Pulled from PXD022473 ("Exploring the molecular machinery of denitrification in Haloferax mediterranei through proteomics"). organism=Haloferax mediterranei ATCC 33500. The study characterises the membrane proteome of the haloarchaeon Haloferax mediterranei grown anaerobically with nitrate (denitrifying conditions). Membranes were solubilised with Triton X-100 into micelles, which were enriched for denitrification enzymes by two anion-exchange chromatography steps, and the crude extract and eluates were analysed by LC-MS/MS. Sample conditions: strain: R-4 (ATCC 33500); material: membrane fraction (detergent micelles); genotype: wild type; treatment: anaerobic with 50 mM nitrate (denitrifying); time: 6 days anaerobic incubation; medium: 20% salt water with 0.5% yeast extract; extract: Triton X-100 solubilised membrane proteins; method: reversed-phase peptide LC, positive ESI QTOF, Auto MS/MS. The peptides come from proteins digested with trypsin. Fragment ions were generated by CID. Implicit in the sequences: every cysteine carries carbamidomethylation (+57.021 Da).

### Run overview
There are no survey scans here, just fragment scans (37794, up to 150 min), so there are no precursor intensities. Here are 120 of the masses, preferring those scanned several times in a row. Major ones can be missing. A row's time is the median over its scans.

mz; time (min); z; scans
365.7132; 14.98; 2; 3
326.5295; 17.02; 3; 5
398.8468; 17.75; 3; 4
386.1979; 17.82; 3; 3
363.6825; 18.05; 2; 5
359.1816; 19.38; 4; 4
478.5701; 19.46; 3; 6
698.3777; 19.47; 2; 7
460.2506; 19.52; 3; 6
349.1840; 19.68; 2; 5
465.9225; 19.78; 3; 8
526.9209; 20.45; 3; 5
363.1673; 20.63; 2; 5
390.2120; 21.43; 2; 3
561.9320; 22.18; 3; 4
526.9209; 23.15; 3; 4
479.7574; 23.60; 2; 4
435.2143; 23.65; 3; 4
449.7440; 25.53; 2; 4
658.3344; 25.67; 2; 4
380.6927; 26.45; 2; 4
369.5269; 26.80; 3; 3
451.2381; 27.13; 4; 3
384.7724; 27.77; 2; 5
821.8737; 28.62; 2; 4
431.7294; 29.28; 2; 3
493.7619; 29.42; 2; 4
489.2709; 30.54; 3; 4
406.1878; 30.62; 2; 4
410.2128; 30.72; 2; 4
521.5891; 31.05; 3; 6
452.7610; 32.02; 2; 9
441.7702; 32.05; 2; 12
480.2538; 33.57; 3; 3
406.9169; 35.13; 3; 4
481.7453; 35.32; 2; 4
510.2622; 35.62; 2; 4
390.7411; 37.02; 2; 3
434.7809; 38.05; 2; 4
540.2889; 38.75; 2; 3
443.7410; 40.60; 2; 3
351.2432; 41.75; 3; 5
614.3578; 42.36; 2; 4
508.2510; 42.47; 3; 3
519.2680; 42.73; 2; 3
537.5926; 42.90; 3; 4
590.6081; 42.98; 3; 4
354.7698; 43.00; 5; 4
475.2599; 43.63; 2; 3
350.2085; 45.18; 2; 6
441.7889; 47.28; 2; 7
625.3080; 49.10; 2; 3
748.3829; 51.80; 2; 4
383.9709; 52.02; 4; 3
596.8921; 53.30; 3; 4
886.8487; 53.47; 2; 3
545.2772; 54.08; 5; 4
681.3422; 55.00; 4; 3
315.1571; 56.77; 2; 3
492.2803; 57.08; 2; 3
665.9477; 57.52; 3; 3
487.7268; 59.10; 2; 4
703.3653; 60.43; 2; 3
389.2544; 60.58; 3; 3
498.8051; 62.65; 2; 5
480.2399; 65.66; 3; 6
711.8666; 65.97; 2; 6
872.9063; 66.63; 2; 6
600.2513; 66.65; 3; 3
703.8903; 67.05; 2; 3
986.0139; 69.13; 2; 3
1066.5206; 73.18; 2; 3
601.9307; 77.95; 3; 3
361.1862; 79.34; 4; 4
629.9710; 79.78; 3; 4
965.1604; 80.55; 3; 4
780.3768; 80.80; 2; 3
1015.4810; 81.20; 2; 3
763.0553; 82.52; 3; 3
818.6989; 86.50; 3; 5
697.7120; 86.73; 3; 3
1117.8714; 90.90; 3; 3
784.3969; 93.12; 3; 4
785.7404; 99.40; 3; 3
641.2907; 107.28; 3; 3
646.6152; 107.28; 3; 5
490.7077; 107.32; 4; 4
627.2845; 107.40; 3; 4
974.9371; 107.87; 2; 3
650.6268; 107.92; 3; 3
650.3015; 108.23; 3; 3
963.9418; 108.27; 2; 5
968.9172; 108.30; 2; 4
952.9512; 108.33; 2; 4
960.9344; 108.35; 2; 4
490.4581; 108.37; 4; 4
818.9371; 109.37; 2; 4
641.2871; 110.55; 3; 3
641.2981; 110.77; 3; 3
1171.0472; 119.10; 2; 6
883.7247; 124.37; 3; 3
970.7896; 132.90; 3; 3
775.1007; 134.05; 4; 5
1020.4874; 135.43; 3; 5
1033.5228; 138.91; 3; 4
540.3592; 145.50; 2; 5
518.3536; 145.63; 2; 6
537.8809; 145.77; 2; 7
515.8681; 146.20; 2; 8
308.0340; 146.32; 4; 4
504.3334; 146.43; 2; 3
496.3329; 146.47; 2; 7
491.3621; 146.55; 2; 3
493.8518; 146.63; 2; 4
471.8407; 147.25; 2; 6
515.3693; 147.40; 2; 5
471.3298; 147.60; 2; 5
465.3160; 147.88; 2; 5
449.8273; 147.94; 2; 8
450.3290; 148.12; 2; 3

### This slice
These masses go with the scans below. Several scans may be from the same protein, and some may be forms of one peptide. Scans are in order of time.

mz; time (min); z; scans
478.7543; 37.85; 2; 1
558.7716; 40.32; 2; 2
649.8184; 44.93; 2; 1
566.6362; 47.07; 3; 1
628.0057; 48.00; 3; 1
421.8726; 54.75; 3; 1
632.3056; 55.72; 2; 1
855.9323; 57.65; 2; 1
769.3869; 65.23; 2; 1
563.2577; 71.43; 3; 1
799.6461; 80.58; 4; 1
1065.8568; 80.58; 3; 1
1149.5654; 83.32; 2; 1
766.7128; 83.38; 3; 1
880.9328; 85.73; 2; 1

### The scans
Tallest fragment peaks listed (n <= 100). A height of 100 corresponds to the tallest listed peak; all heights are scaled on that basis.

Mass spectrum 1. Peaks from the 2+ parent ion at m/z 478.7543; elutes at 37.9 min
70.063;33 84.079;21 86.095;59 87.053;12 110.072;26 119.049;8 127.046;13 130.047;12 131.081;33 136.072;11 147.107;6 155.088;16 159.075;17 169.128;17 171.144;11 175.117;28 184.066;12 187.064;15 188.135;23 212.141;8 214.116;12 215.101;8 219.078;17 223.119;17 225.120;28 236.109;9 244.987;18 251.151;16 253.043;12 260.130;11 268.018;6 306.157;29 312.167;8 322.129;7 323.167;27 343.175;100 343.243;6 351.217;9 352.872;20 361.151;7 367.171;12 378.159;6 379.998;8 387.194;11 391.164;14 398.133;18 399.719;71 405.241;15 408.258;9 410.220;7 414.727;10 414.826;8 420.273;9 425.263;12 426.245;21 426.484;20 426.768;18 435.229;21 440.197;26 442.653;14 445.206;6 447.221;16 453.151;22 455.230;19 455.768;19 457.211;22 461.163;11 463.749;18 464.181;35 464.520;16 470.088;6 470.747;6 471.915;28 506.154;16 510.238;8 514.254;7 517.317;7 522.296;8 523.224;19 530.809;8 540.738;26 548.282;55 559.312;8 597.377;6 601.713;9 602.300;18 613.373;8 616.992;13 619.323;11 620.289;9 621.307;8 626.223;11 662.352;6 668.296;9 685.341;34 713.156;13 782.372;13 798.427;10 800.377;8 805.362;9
Peak annotations:
y1 +R	175.117
y2 +M	306.157
y4 +LE	548.282
y5 +H	685.341
y5++	343.175
y6 +L	798.427
y6++	399.719
y7++ +A	435.229
b2 +SA	159.075
b5 +LHL	522.296
b7 +EM	782.372
a2	131.081
Imm-L/I	86.095
Imm-H	110.072
First choice: SALHLEMR (0.99)
Source protein: Nitrous-oxide reductase (nosZ, I3R9L6)

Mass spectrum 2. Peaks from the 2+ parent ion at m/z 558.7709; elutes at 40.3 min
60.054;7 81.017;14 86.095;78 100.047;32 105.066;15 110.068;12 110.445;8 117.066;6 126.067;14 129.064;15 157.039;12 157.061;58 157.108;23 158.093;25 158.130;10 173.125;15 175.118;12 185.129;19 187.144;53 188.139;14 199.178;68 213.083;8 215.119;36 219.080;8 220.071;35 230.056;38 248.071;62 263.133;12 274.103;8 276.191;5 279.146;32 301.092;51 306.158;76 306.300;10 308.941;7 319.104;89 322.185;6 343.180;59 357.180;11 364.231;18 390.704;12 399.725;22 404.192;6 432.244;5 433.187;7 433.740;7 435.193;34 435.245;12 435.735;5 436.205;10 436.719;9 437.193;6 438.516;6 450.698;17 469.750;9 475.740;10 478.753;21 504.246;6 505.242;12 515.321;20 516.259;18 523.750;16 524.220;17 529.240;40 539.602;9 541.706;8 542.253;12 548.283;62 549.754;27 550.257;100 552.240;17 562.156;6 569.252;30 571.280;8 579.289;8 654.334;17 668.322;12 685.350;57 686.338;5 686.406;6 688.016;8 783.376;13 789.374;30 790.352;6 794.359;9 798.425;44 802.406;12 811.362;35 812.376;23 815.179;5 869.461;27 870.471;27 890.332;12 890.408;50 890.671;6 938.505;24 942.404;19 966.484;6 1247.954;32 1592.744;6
Against scan 1, the neutral mass is about 160.03 Da heavier. Shared peaks include that scan's y1, y2, y4, y5, y5++, y6 and y6++. Moved by the same mass: scan 1's b2 to 319.104 (b3 here), b7 to 942.404 (b8 here).
Peak annotations:
y1 +R	175.118
y2 +M	306.158
y4 +LE	548.283
y5 +H	685.350
y5++	343.180
y6 +L	798.425
y6++	399.725
y7 +A	869.461
y8++ +S	478.753
b2 +CS	248.071
b3 +A	319.104
b5 +LH	569.252
b7 +LE	811.362
b8 +M	942.404
y1-H2O	157.108
y1-NH3	158.093
y5-NH3	668.322
y8-H2O	938.505
y8-H2O++	469.750
b2-H2O	230.056
b3-H2O	301.092
a2	220.071
a7	783.376
prec-H2O++	549.754
prec-NH3++	550.257
int(AL)	185.129
int(ALH)	322.185
int(LHL)	364.231
Imm-L/I	86.095
y7 M+1	870.471
First choice: CSALHLEMR (0.99)
Source protein: Nitrous-oxide reductase (nosZ, I3R9L6)

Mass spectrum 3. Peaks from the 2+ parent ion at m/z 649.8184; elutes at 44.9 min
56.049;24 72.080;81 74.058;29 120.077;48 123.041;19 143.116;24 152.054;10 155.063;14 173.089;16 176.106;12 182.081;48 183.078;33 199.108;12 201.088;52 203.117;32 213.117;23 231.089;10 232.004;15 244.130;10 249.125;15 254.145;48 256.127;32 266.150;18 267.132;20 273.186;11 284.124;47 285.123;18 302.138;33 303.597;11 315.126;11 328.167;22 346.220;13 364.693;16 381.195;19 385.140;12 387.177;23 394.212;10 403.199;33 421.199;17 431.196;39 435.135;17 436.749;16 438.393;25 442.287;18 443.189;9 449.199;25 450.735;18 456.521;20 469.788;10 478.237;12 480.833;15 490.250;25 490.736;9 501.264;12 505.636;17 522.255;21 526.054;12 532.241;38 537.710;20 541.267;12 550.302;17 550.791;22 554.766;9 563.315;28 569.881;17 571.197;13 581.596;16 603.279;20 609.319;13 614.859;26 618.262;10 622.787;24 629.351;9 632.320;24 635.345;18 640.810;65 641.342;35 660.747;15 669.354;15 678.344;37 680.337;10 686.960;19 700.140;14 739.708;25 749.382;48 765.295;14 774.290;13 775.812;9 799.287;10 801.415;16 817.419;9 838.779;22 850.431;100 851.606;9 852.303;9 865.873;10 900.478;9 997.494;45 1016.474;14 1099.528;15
Peak annotations:
y1 +Y	182.081
y5	563.315
y6 +D	678.344
y7 +A	749.382
y8 +T	850.431
y9 +F	997.494
b2 +EA	201.088
b3 +T	302.138
b4 +F	449.199
y9-H2O++	490.250
y9-NH3++	490.736
y10-NH3++	541.267
b2-H2O	183.078
b3-H2O	284.124
b4-H2O	431.196
b5-H2O	532.241
b6-H2O	603.279
b11-H2O	1099.528
a2	173.089
prec-H2O++	640.810
Imm-V	72.080
First choice: EATFTADKPGVY (0.99)
Source protein: Nitrous-oxide reductase (nosZ, I3R9L6)

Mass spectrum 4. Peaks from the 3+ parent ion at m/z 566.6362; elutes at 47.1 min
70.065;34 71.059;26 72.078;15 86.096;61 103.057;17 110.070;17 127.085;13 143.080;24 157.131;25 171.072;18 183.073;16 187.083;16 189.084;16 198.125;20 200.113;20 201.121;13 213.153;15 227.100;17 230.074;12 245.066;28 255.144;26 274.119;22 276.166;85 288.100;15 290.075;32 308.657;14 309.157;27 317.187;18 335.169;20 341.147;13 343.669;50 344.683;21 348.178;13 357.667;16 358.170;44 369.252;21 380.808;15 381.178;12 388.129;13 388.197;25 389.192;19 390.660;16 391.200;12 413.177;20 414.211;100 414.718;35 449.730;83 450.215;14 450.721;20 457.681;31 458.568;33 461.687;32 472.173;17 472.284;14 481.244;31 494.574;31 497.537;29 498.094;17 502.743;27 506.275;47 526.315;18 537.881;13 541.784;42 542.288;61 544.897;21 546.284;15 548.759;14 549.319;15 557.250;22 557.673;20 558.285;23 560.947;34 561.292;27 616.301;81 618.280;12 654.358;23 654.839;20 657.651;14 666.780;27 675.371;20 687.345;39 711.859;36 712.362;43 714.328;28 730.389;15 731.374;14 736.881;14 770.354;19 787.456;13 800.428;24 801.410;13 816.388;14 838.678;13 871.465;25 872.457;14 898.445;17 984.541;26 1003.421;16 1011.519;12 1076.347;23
Peak annotations:
y2 +TR	276.166
y3 +D	391.200
y5 +PQ	616.301
y5++	308.657
y6 +A	687.345
y7 +L	800.428
y8 +A	871.465
y9 +L	984.541
b2 +PE	227.100
b6	714.328
b6++	357.667
b7++ +L	414.211
b8 +A	898.445
b8++	449.730
b9 +L	1011.519
b9++	506.275
b10++ +A	541.784
b12++ +PQ	654.358
b13++ +D	711.859
y6-H2O++	335.169
prec-NH3+++	560.947
int(PQD)	341.147
int(LALA)	369.252
Imm-P	70.065
Imm-V	72.078
Imm-L/I	86.096
Imm-H	110.070
b13++ M+1	712.362
First choice: PEHNVHLALAPQDTR (0.90)
Source protein: Nitrous-oxide reductase (nosZ, I3R9L6)

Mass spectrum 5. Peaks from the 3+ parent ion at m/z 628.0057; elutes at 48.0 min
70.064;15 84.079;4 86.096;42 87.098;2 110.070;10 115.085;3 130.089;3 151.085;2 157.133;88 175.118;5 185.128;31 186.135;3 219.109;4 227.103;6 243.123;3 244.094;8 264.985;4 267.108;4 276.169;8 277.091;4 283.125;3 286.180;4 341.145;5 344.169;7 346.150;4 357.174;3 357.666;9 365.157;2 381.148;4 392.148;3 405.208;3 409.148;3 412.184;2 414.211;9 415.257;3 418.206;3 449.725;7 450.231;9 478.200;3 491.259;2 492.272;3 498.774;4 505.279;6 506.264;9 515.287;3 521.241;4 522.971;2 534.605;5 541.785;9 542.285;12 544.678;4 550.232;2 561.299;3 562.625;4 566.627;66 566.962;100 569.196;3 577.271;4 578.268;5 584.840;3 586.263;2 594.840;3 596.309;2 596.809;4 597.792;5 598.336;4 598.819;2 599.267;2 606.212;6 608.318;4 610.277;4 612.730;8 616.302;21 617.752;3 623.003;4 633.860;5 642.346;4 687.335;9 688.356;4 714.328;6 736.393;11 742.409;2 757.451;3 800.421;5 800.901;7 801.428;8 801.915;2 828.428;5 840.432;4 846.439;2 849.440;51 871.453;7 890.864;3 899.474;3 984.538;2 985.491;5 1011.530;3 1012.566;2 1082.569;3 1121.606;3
Relative to scan 4, the neutral mass is about 184.11 Da heavier. The peaks in common include scan 4's y2, y5, y6, y7, y8 and y9. Moved by the same mass, divided by the ion's charge: that scan's b6++ to 449.725 (b8++ here), b7++ to 506.264 (b9++ here), b8 to 1082.569 (b10 here), b8++ to 541.785 (b10++ here), b9++ to 598.336 (b11++ here).
Peak annotations:
y1 +R	175.118
y2 +T	276.169
y5 +PQD	616.302
y6 +A	687.335
y6++	344.169
y7 +L	800.421
y8 +A	871.453
y9 +L	984.538
y10 +H	1121.606
y10++	561.299
y13++ +HNV	736.393
y14++ +E	800.901
y15++ +P	849.440
y15+++	566.627
b2 +AI	185.128
b8++	449.725
b9 +L	1011.530
b9++	506.264
b10 +A	1082.569
b10++	541.785
b11++ +L	598.336
b12++ +A	633.860
y5-NH3	599.267
y15-H2O++	840.432
a2	157.133
int(PE)	227.103
int(EH)	267.108
int(PQD)	341.145
int(EHN)	381.148
int(PEHN)	478.200
int(PEHNV)	577.271
int(PEHNVH)	714.328
Imm-P	70.064
Imm-L/I	86.096
Imm-H	110.070
b10++ M+1	542.285
y15+++ M+1	566.962
First choice: AIPEHNVHLALAPQDTR (0.99)
Source protein: Nitrous-oxide reductase (nosZ, I3R9L6)

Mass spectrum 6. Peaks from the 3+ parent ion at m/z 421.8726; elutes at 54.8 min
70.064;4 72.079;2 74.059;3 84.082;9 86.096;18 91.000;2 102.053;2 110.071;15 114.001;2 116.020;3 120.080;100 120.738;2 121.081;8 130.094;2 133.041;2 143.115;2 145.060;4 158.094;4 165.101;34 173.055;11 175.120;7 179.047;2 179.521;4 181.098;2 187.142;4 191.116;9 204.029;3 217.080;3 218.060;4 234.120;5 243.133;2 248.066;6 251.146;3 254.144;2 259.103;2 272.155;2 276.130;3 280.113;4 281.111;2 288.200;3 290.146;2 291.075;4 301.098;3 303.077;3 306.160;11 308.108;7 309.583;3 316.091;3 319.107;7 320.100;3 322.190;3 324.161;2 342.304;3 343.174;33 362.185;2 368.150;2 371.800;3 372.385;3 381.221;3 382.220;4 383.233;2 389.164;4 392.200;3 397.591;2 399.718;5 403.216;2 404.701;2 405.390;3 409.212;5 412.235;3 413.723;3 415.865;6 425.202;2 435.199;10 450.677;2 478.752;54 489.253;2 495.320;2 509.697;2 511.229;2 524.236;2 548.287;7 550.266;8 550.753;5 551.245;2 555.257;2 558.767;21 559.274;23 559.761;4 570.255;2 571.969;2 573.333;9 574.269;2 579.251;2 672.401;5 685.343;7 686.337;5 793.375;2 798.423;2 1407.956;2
Compared with scan 2, the neutral mass is about 147.07 Da heavier. Recurring here: that scan's y1, y2, y4, y5, y5++, y6, y6++ and y8++.
Peak annotations:
y1 +R	175.120
y2 +M	306.160
y3 +E	435.199
y4 +L	548.287
y5 +H	685.343
y5++	343.174
y6 +L	798.423
y6++	399.718
y8++ +SA	478.752
y9++ +C	558.767
b2 +FC	308.108
b5 +SAL	579.251
y1-NH3	158.094
a2	280.113
prec-H2O+++	415.865
int(LE)	243.133
int(CSA-H2O)	301.098
int(CSA)	319.107
int(HLEM)	511.229
Imm-L/I	86.096
Imm-H	110.071
Imm-F	120.080
Imm-C(cam)	133.041
y9++ M+1	559.274
First choice: FCSALHLEMR (0.99)
Source protein: Nitrous-oxide reductase (nosZ, I3R9L6)

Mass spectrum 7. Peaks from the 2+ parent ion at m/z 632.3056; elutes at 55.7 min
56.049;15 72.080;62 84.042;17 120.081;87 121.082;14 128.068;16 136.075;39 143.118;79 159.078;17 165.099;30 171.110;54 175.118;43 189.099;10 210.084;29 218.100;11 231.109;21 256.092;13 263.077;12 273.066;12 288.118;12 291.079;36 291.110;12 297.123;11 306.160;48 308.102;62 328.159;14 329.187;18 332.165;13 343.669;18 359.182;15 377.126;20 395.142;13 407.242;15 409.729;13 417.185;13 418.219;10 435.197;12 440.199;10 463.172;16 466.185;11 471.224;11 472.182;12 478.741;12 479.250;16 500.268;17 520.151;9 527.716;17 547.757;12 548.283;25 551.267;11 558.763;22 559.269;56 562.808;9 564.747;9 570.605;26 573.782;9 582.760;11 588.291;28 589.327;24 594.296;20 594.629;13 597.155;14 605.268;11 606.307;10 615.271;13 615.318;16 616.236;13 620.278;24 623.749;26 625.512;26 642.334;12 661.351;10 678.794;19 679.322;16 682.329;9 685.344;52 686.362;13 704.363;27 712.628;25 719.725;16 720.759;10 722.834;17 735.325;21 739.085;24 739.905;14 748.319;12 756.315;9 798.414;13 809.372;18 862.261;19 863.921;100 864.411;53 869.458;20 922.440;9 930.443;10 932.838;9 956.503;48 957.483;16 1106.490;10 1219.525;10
Same neutral mass as scan 6, in a different charge state. Recurring here: that scan's b2, y1, y2, y3, y4, y5, y6 and y9++.
Peak annotations:
y1 +R	175.118
y2 +M	306.160
y3 +E	435.197
y4 +L	548.283
y5 +H	685.344
y6 +L	798.414
y7 +A	869.458
y8 +S	956.503
y9++ +C	558.763
b2 +FC	308.102
b3 +S	395.142
y3-H2O	417.185
b3-H2O	377.126
Imm-F	120.081
Imm-F M+1	121.082
First choice: FCSALHLEMR (0.99)
Source protein: Nitrous-oxide reductase (nosZ, I3R9L6)

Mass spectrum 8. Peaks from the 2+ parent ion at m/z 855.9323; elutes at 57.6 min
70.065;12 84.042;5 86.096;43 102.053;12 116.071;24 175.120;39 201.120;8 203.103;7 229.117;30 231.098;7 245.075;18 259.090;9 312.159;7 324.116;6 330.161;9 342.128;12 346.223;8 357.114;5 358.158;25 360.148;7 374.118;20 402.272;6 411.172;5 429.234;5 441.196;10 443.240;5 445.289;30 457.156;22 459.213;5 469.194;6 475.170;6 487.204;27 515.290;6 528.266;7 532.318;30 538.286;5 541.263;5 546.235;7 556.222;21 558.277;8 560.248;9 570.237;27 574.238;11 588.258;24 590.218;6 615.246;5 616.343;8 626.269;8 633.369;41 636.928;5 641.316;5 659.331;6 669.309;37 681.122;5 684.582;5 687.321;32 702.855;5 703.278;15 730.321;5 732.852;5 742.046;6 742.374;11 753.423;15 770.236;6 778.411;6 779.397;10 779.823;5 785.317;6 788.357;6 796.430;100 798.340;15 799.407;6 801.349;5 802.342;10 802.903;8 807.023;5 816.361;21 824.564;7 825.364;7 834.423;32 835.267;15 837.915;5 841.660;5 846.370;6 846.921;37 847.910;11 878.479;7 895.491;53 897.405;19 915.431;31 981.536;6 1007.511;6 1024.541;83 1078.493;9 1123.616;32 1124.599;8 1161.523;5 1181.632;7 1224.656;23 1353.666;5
Peak annotations:
y1 +R	175.120
y2 +K[Carbamyl]	346.223
y3 +V	445.289
y4 +S	532.318
y5 +T	633.369
y6 +Y	796.430
y7 +V	895.491
y8 +E	1024.541
y9 +V	1123.616
y10 +T	1224.656
b2 +ID	229.117
b3 +E	358.158
b4 +E	487.204
b5 +T	588.258
b6 +V	687.321
b7 +E	816.361
b8 +V	915.431
b9 +Y	1078.493
y4-NH3	515.290
y5-NH3	616.343
y6-H2O	778.411
y6-NH3	779.397
y7-NH3	878.479
y8-NH3	1007.511
b4-H2O	469.194
b5-H2O	570.237
b6-H2O	669.309
b7-H2O	798.340
b10-H2O	1161.523
a2	201.120
a3	330.161
prec-H2O++	846.921
int(ET-CO)	203.103
int(ET)	231.098
int(DE)	245.075
int(EE)	259.090
int(DEE)	374.118
int(TVEV)	429.234
int(DEET)	475.170
Imm-L/I	86.096
First choice: IDEETVEVYTSVK[Carbamyl]R (0.90)
Source protein: Nitrous-oxide reductase (nosZ, I3R9L6)

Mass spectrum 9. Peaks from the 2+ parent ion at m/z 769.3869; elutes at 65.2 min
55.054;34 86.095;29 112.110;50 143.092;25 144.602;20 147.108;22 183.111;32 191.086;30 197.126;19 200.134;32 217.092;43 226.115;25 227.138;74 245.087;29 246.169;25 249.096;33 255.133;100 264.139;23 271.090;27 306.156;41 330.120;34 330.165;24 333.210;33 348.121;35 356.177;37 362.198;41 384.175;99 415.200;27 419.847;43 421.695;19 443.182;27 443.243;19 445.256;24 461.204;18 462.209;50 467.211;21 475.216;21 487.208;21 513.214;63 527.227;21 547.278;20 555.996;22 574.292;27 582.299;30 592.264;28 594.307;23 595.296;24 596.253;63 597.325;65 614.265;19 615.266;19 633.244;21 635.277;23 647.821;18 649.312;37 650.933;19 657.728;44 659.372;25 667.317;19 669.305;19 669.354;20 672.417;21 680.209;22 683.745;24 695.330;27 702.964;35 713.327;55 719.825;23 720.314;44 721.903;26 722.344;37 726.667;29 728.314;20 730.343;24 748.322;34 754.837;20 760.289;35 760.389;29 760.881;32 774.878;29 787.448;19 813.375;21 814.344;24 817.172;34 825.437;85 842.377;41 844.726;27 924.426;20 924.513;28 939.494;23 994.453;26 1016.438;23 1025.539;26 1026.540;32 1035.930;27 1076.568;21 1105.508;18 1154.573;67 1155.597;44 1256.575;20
Peak annotations:
y3 +SVK	333.210
y5 +YT	597.325
y7 +EV	825.437
y8 +V	924.513
y9 +T	1025.539
y10 +E	1154.573
b2 +[Delta:H(2)C(2)]-ID	255.133
b3 +E	384.175
b4 +E	513.214
b5 +T	614.265
b6 +V	713.327
b7 +E	842.377
b5-H2O	596.253
b6-H2O	695.330
a1	112.110
a2	227.138
a3	356.177
prec-H2O++	760.389
prec-NH3++	760.881
int(ETV)	330.165
Imm-L/I	86.095
y9 M+1	1026.540
First choice: [Delta:H(2)C(2)]-IDEETVEVYTSVK (0.90)
Source protein: Nitrous-oxide reductase (nosZ, I3R9L6)

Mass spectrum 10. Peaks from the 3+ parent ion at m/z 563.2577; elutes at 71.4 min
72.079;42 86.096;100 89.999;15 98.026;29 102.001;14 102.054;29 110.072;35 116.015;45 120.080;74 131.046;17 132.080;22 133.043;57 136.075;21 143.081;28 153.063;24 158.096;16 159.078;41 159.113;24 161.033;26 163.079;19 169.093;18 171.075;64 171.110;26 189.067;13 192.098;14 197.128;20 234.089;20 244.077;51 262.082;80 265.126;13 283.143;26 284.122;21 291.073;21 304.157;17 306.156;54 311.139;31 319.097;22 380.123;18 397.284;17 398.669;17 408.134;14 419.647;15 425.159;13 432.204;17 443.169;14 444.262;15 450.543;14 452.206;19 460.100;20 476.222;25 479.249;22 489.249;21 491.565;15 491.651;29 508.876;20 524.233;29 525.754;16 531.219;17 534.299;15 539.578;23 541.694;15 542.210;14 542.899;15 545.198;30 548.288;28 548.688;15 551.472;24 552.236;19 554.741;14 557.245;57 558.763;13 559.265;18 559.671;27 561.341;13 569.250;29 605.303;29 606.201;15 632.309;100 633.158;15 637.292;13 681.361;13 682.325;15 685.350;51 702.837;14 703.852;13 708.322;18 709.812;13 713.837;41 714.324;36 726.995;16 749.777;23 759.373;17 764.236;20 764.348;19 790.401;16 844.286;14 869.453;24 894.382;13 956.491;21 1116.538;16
Relative to scan 7, the neutral mass is about 424.15 Da heavier. The peaks in common include that scan's y2, y4, y5, y7, y8 and y9++.
Peak annotations:
y2 +MR	306.156
y4 +LE	548.288
y5 +H	685.350
y7 +AL	869.453
y8 +S	956.491
y9 +C	1116.538
y9++	558.763
y10++ +F	632.309
y11++ +Y	713.837
y11+++	476.222
y12++ +T	764.348
b2 +CT	262.082
b2-H2O	244.077
a1	133.043
a2	234.089
prec-H2O+++	557.245
Imm-L/I	86.096
Imm-E	102.054
Imm-H	110.072
Imm-F	120.080
Imm-Y	136.075
y9++ M+1	559.265
First choice: CTYFCSALHLEMR (0.90)
Source protein: Nitrous-oxide reductase (nosZ, I3R9L6)

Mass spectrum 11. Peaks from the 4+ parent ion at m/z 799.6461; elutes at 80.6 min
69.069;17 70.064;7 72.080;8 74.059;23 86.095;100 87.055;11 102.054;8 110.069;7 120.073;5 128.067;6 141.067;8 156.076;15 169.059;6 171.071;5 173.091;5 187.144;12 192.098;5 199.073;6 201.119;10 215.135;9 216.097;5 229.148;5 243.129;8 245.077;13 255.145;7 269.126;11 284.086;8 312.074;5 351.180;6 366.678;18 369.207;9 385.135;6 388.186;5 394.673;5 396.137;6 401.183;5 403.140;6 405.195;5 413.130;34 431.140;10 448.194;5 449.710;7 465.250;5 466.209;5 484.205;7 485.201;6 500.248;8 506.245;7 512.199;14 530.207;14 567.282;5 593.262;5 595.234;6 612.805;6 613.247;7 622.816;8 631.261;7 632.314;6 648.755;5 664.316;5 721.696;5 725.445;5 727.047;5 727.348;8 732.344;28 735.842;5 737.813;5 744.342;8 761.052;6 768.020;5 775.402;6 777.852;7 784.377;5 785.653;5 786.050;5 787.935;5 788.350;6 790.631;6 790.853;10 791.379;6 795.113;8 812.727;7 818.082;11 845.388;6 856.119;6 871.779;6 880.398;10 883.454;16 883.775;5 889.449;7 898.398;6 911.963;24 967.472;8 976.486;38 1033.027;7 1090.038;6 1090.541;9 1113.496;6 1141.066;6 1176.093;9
Peak annotations:
y1 +H	156.076
y2 +V	255.145
y4 +HN	506.245
y6 +PE	732.344
y6++	366.678
y16++	883.454
y17++ +G	911.963
y18++ +E	976.486
y19++ +I	1033.027
y20++ +N	1090.038
y20+++	727.047
y23+++ +TAT	818.082
y25+++ +TL	889.449
b4	431.140
b5 +V	530.207
b6 +T	631.261
b7 +L	744.342
b8 +T	845.388
b23++	1176.093
y3-H2O	351.180
y18-H2O++	967.472
b2-H2O	169.059
b3-H2O	284.086
b4-H2O	413.130
b5-H2O	512.199
b6-H2O	613.247
b9-H2O	898.398
b11-H2O	1113.496
a1	102.054
int(TA)	173.091
int(TN)	216.097
int(DE)	245.077
int(TATN)	388.186
Imm-P	70.064
Imm-V	72.080
Imm-T	74.059
Imm-L/I	86.095
Imm-N	87.055
Imm-H	110.069
y20++ M+1	1090.541
First choice: EGDEVTLTATNIEGSQDIVHGLAIPEHNVH (0.99)
Source protein: Nitrous-oxide reductase (nosZ, I3R9L6)

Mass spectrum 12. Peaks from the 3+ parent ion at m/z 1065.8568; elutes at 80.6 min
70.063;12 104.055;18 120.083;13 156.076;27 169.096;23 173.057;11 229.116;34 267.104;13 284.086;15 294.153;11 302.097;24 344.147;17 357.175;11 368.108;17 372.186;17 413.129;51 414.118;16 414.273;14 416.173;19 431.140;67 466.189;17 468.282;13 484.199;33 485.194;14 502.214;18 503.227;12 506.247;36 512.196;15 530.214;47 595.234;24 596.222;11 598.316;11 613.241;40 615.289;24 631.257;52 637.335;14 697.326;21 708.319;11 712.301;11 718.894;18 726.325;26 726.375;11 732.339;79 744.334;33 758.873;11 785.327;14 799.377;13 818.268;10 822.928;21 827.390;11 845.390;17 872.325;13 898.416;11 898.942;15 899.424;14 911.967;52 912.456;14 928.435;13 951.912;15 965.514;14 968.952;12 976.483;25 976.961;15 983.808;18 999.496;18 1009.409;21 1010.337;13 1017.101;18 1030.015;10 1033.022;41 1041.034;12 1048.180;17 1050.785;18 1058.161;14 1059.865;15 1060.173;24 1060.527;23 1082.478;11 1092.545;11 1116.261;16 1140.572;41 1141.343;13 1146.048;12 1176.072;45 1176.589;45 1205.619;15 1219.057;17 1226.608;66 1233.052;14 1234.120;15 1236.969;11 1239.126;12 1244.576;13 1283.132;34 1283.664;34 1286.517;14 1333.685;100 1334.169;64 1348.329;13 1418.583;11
Same neutral mass as scan 11, at another charge and at about the same time. The peaks in common include that scan's b8, b23++, y1, y4, y6, y17++, y18++ and y19++.
Peak annotations:
y1 +H	156.076
y4 +HNV	506.247
y6 +PE	732.339
y17++	911.967
y18++ +E	976.483
y19++ +I	1033.022
y23++	1226.608
y24++ +L	1283.132
y25++ +T	1333.685
b3 +EGD	302.097
b4 +E	431.140
b5 +V	530.214
b6 +T	631.257
b7 +L	744.334
b8 +T	845.390
b12	1244.576
b22++	1140.572
b23++ +A	1176.072
y8-NH3	899.424
y11-H2O	1205.619
b3-H2O	284.086
b4-H2O	413.129
b5-H2O	512.196
b6-H2O	613.241
b7-H2O	726.325
b8-H2O	827.390
b9-H2O	898.416
a5	502.214
prec-H2O+++	1059.865
prec-NH3+++	1060.173
int(GD)	173.057
int(EV)	229.116
int(VHG)	294.153
int(DEV)	344.147
int(NIE)	357.175
Imm-P	70.063
First choice: EGDEVTLTATNIEGSQDIVHGLAIPEHNVH (0.90)
Source protein: Nitrous-oxide reductase (nosZ, I3R9L6)

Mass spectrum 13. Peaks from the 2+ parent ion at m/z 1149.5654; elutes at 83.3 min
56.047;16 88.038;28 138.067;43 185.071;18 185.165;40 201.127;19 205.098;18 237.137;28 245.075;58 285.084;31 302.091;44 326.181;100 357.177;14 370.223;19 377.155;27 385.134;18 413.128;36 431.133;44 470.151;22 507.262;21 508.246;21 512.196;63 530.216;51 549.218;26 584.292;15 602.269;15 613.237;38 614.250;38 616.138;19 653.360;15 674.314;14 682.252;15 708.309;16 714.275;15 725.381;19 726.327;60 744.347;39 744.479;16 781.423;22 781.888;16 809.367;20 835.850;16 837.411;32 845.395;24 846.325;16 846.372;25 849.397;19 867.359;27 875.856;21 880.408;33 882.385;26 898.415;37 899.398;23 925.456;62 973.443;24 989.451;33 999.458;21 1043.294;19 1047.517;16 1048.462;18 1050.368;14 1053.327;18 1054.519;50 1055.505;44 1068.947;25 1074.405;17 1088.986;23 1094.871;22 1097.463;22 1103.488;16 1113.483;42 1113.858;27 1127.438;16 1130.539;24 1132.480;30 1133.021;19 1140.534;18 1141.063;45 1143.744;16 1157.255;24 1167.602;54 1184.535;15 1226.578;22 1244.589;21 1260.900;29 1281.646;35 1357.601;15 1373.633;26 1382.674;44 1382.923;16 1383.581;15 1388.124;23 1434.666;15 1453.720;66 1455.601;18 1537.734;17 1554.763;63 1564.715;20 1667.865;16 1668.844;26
Against scan 12, the neutral mass is about 897.43 Da lighter. Recurring here: scan 12's b4, b5, b7, b8 and b12. Moved by the same mass, divided by the ion's charge: that scan's y19++ to 584.292 (y11++ here).
Peak annotations:
y3 +HGL	326.181
y6 +DIV	653.360
y7 +Q	781.423
y9 +GS	925.456
y10 +E	1054.519
y11 +I	1167.602
y11++	584.292
y12 +N	1281.646
y13 +T	1382.674
y14 +A	1453.720
y15 +T	1554.763
y16 +L	1667.865
b4	431.133
b5 +V	530.216
b7 +TL	744.347
b8 +T	845.395
b12	1244.589
b13 +E	1373.633
b20++	1055.505
y15-NH3	1537.734
y20-H2O++	1047.517
b4-H2O	413.128
b5-H2O	512.196
b6-H2O	613.237
b7-H2O	726.327
b9-H2O	898.415
b10-H2O	999.458
b12-H2O	1226.578
prec-H2O++	1140.534
prec-NH3++	1141.063
int(DE)	245.075
int(NIE)	357.177
Imm-D	88.038
First choice: EGDEVTLTATNIEGSQDIVHGL (0.99)
Source protein: Nitrous-oxide reductase (nosZ, I3R9L6)

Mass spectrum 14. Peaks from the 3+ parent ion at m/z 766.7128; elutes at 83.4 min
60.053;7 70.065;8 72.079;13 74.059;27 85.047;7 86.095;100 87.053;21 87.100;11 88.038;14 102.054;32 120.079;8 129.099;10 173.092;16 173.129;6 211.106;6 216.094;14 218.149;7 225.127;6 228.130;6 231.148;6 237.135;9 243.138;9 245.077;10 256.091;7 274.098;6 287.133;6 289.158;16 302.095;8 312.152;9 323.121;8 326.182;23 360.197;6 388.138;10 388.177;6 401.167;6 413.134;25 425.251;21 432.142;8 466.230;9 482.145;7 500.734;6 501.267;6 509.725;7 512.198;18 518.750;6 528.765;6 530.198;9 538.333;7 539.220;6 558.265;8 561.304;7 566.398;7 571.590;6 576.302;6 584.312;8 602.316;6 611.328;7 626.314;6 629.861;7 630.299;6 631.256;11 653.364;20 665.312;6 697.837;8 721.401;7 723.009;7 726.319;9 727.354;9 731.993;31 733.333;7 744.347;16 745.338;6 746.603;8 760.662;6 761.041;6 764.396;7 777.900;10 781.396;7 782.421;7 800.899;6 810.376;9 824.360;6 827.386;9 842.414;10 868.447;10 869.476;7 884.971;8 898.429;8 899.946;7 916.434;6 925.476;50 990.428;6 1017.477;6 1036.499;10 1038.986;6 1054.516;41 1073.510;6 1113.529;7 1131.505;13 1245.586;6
Same neutral mass as scan 13, at another charge and at about the same time. Shared peaks include scan 13's b7, y3, y6, y9 and y10.
Peak annotations:
y3 +HGL	326.182
y4 +V	425.251
y5 +I	538.333
y6 +D	653.364
y8 +SQ	868.447
y9 +G	925.476
y10 +E	1054.516
y11++ +I	584.312
y14++ +ATN	727.354
y15++ +T	777.900
y17++ +TL	884.971
b3 +EGD	302.095
b6 +EVT	631.256
b7 +L	744.347
b9 +TA	916.434
b10 +T	1017.477
b11 +N	1131.505
y7-NH3	764.396
y10-H2O	1036.499
y10-H2O++	518.750
b4-H2O	413.134
b5-H2O	512.198
b7-H2O	726.319
b8-H2O	827.386
b9-H2O	898.429
a1	102.054
prec-NH3+++	761.041
int(TA)	173.092
int(VH)	237.135
int(DE)	245.077
int(ATN)	287.133
int(GDEV)	401.167
Imm-V	72.079
Imm-L/I	86.095
Imm-D	88.038
Imm-L/I M+1	87.100
First choice: EGDEVTLTATNIEGSQDIVHGL (0.99)
Source protein: Nitrous-oxide reductase (nosZ, I3R9L6)

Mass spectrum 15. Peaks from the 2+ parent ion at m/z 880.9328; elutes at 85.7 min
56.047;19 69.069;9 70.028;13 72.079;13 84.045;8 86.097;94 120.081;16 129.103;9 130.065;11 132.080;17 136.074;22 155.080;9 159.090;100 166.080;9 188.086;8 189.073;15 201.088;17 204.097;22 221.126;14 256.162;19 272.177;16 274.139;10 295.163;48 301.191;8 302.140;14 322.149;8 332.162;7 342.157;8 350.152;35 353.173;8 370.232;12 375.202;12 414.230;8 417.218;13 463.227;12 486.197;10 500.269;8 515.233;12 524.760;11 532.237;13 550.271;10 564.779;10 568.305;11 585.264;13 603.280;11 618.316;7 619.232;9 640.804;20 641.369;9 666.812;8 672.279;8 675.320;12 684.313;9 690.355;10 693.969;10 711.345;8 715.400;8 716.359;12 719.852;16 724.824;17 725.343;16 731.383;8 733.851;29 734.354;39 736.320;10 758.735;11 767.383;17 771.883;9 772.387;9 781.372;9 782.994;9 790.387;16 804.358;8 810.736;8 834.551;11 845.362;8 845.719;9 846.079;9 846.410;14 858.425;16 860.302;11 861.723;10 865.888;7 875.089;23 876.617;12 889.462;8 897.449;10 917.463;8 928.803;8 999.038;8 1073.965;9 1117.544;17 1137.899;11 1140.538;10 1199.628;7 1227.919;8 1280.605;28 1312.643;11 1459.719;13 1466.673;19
Compared with scan 3, the neutral mass is about 462.23 Da heavier. Recurring here: that scan's b2 and b3. Moved by the same mass: scan 3's y8 to 1312.643 (y11 here), y9 to 1459.719 (y12 here).
Peak annotations:
y2 +IY	295.163
y7	897.449
y11	1312.643
y12 +F	1459.719
b2 +EA	201.088
b3 +T	302.140
b7	736.320
b11	1117.544
b12 +Y	1280.605
b12++	640.804
b13 +W	1466.673
b13++	733.851
b14++ +I	790.387
y13-H2O++	771.883
y13-NH3++	772.387
b5-H2O	532.237
b6-H2O	603.280
b8-H2O	846.410
b11-H2O++	550.271
b13-NH3++	725.343
b14-H2O++	781.372
a3	274.139
int(PG)	155.080
Imm-V	72.079
Imm-L/I	86.097
Imm-F	120.081
Imm-Y	136.074
Imm-W	159.090
b13++ M+1	734.354
First choice: EATFTADKPGVYWIY (0.99)
Source protein: Nitrous-oxide reductase (nosZ, I3R9L6)

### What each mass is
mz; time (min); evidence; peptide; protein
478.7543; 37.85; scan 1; SALHLEMR; nosZ
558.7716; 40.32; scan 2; CSALHLEMR; nosZ
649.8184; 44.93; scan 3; EATFTADKPGVY; nosZ
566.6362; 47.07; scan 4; PEHNVHLALAPQDTR; nosZ
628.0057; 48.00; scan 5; AIPEHNVHLALAPQDTR; nosZ
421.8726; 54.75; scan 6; FCSALHLEMR; nosZ
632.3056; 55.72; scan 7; FCSALHLEMR; nosZ
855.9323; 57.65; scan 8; IDEETVEVYTSVK[Carbamyl]R; nosZ
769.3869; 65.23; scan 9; [Delta:H(2)C(2)]-IDEETVEVYTSVK; nosZ
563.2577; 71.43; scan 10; CTYFCSALHLEMR; nosZ
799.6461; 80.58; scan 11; EGDEVTLTATNIEGSQDIVHGLAIPEHNVH; nosZ
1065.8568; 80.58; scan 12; EGDEVTLTATNIEGSQDIVHGLAIPEHNVH; nosZ
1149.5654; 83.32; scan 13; EGDEVTLTATNIEGSQDIVHGL; nosZ
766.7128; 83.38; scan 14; EGDEVTLTATNIEGSQDIVHGL; nosZ
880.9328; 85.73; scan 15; EATFTADKPGVYWIY; nosZ

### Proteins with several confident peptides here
- Scans 1, 2, 3, 4, 5, 6, 7, 8, 9, 10, 11, 12, 13, 14 and 15: 12 peptides of Nitrous-oxide reductase (nosZ, I3R9L6). These scans cover residues 570-583 and 595-661 of its 670 residues.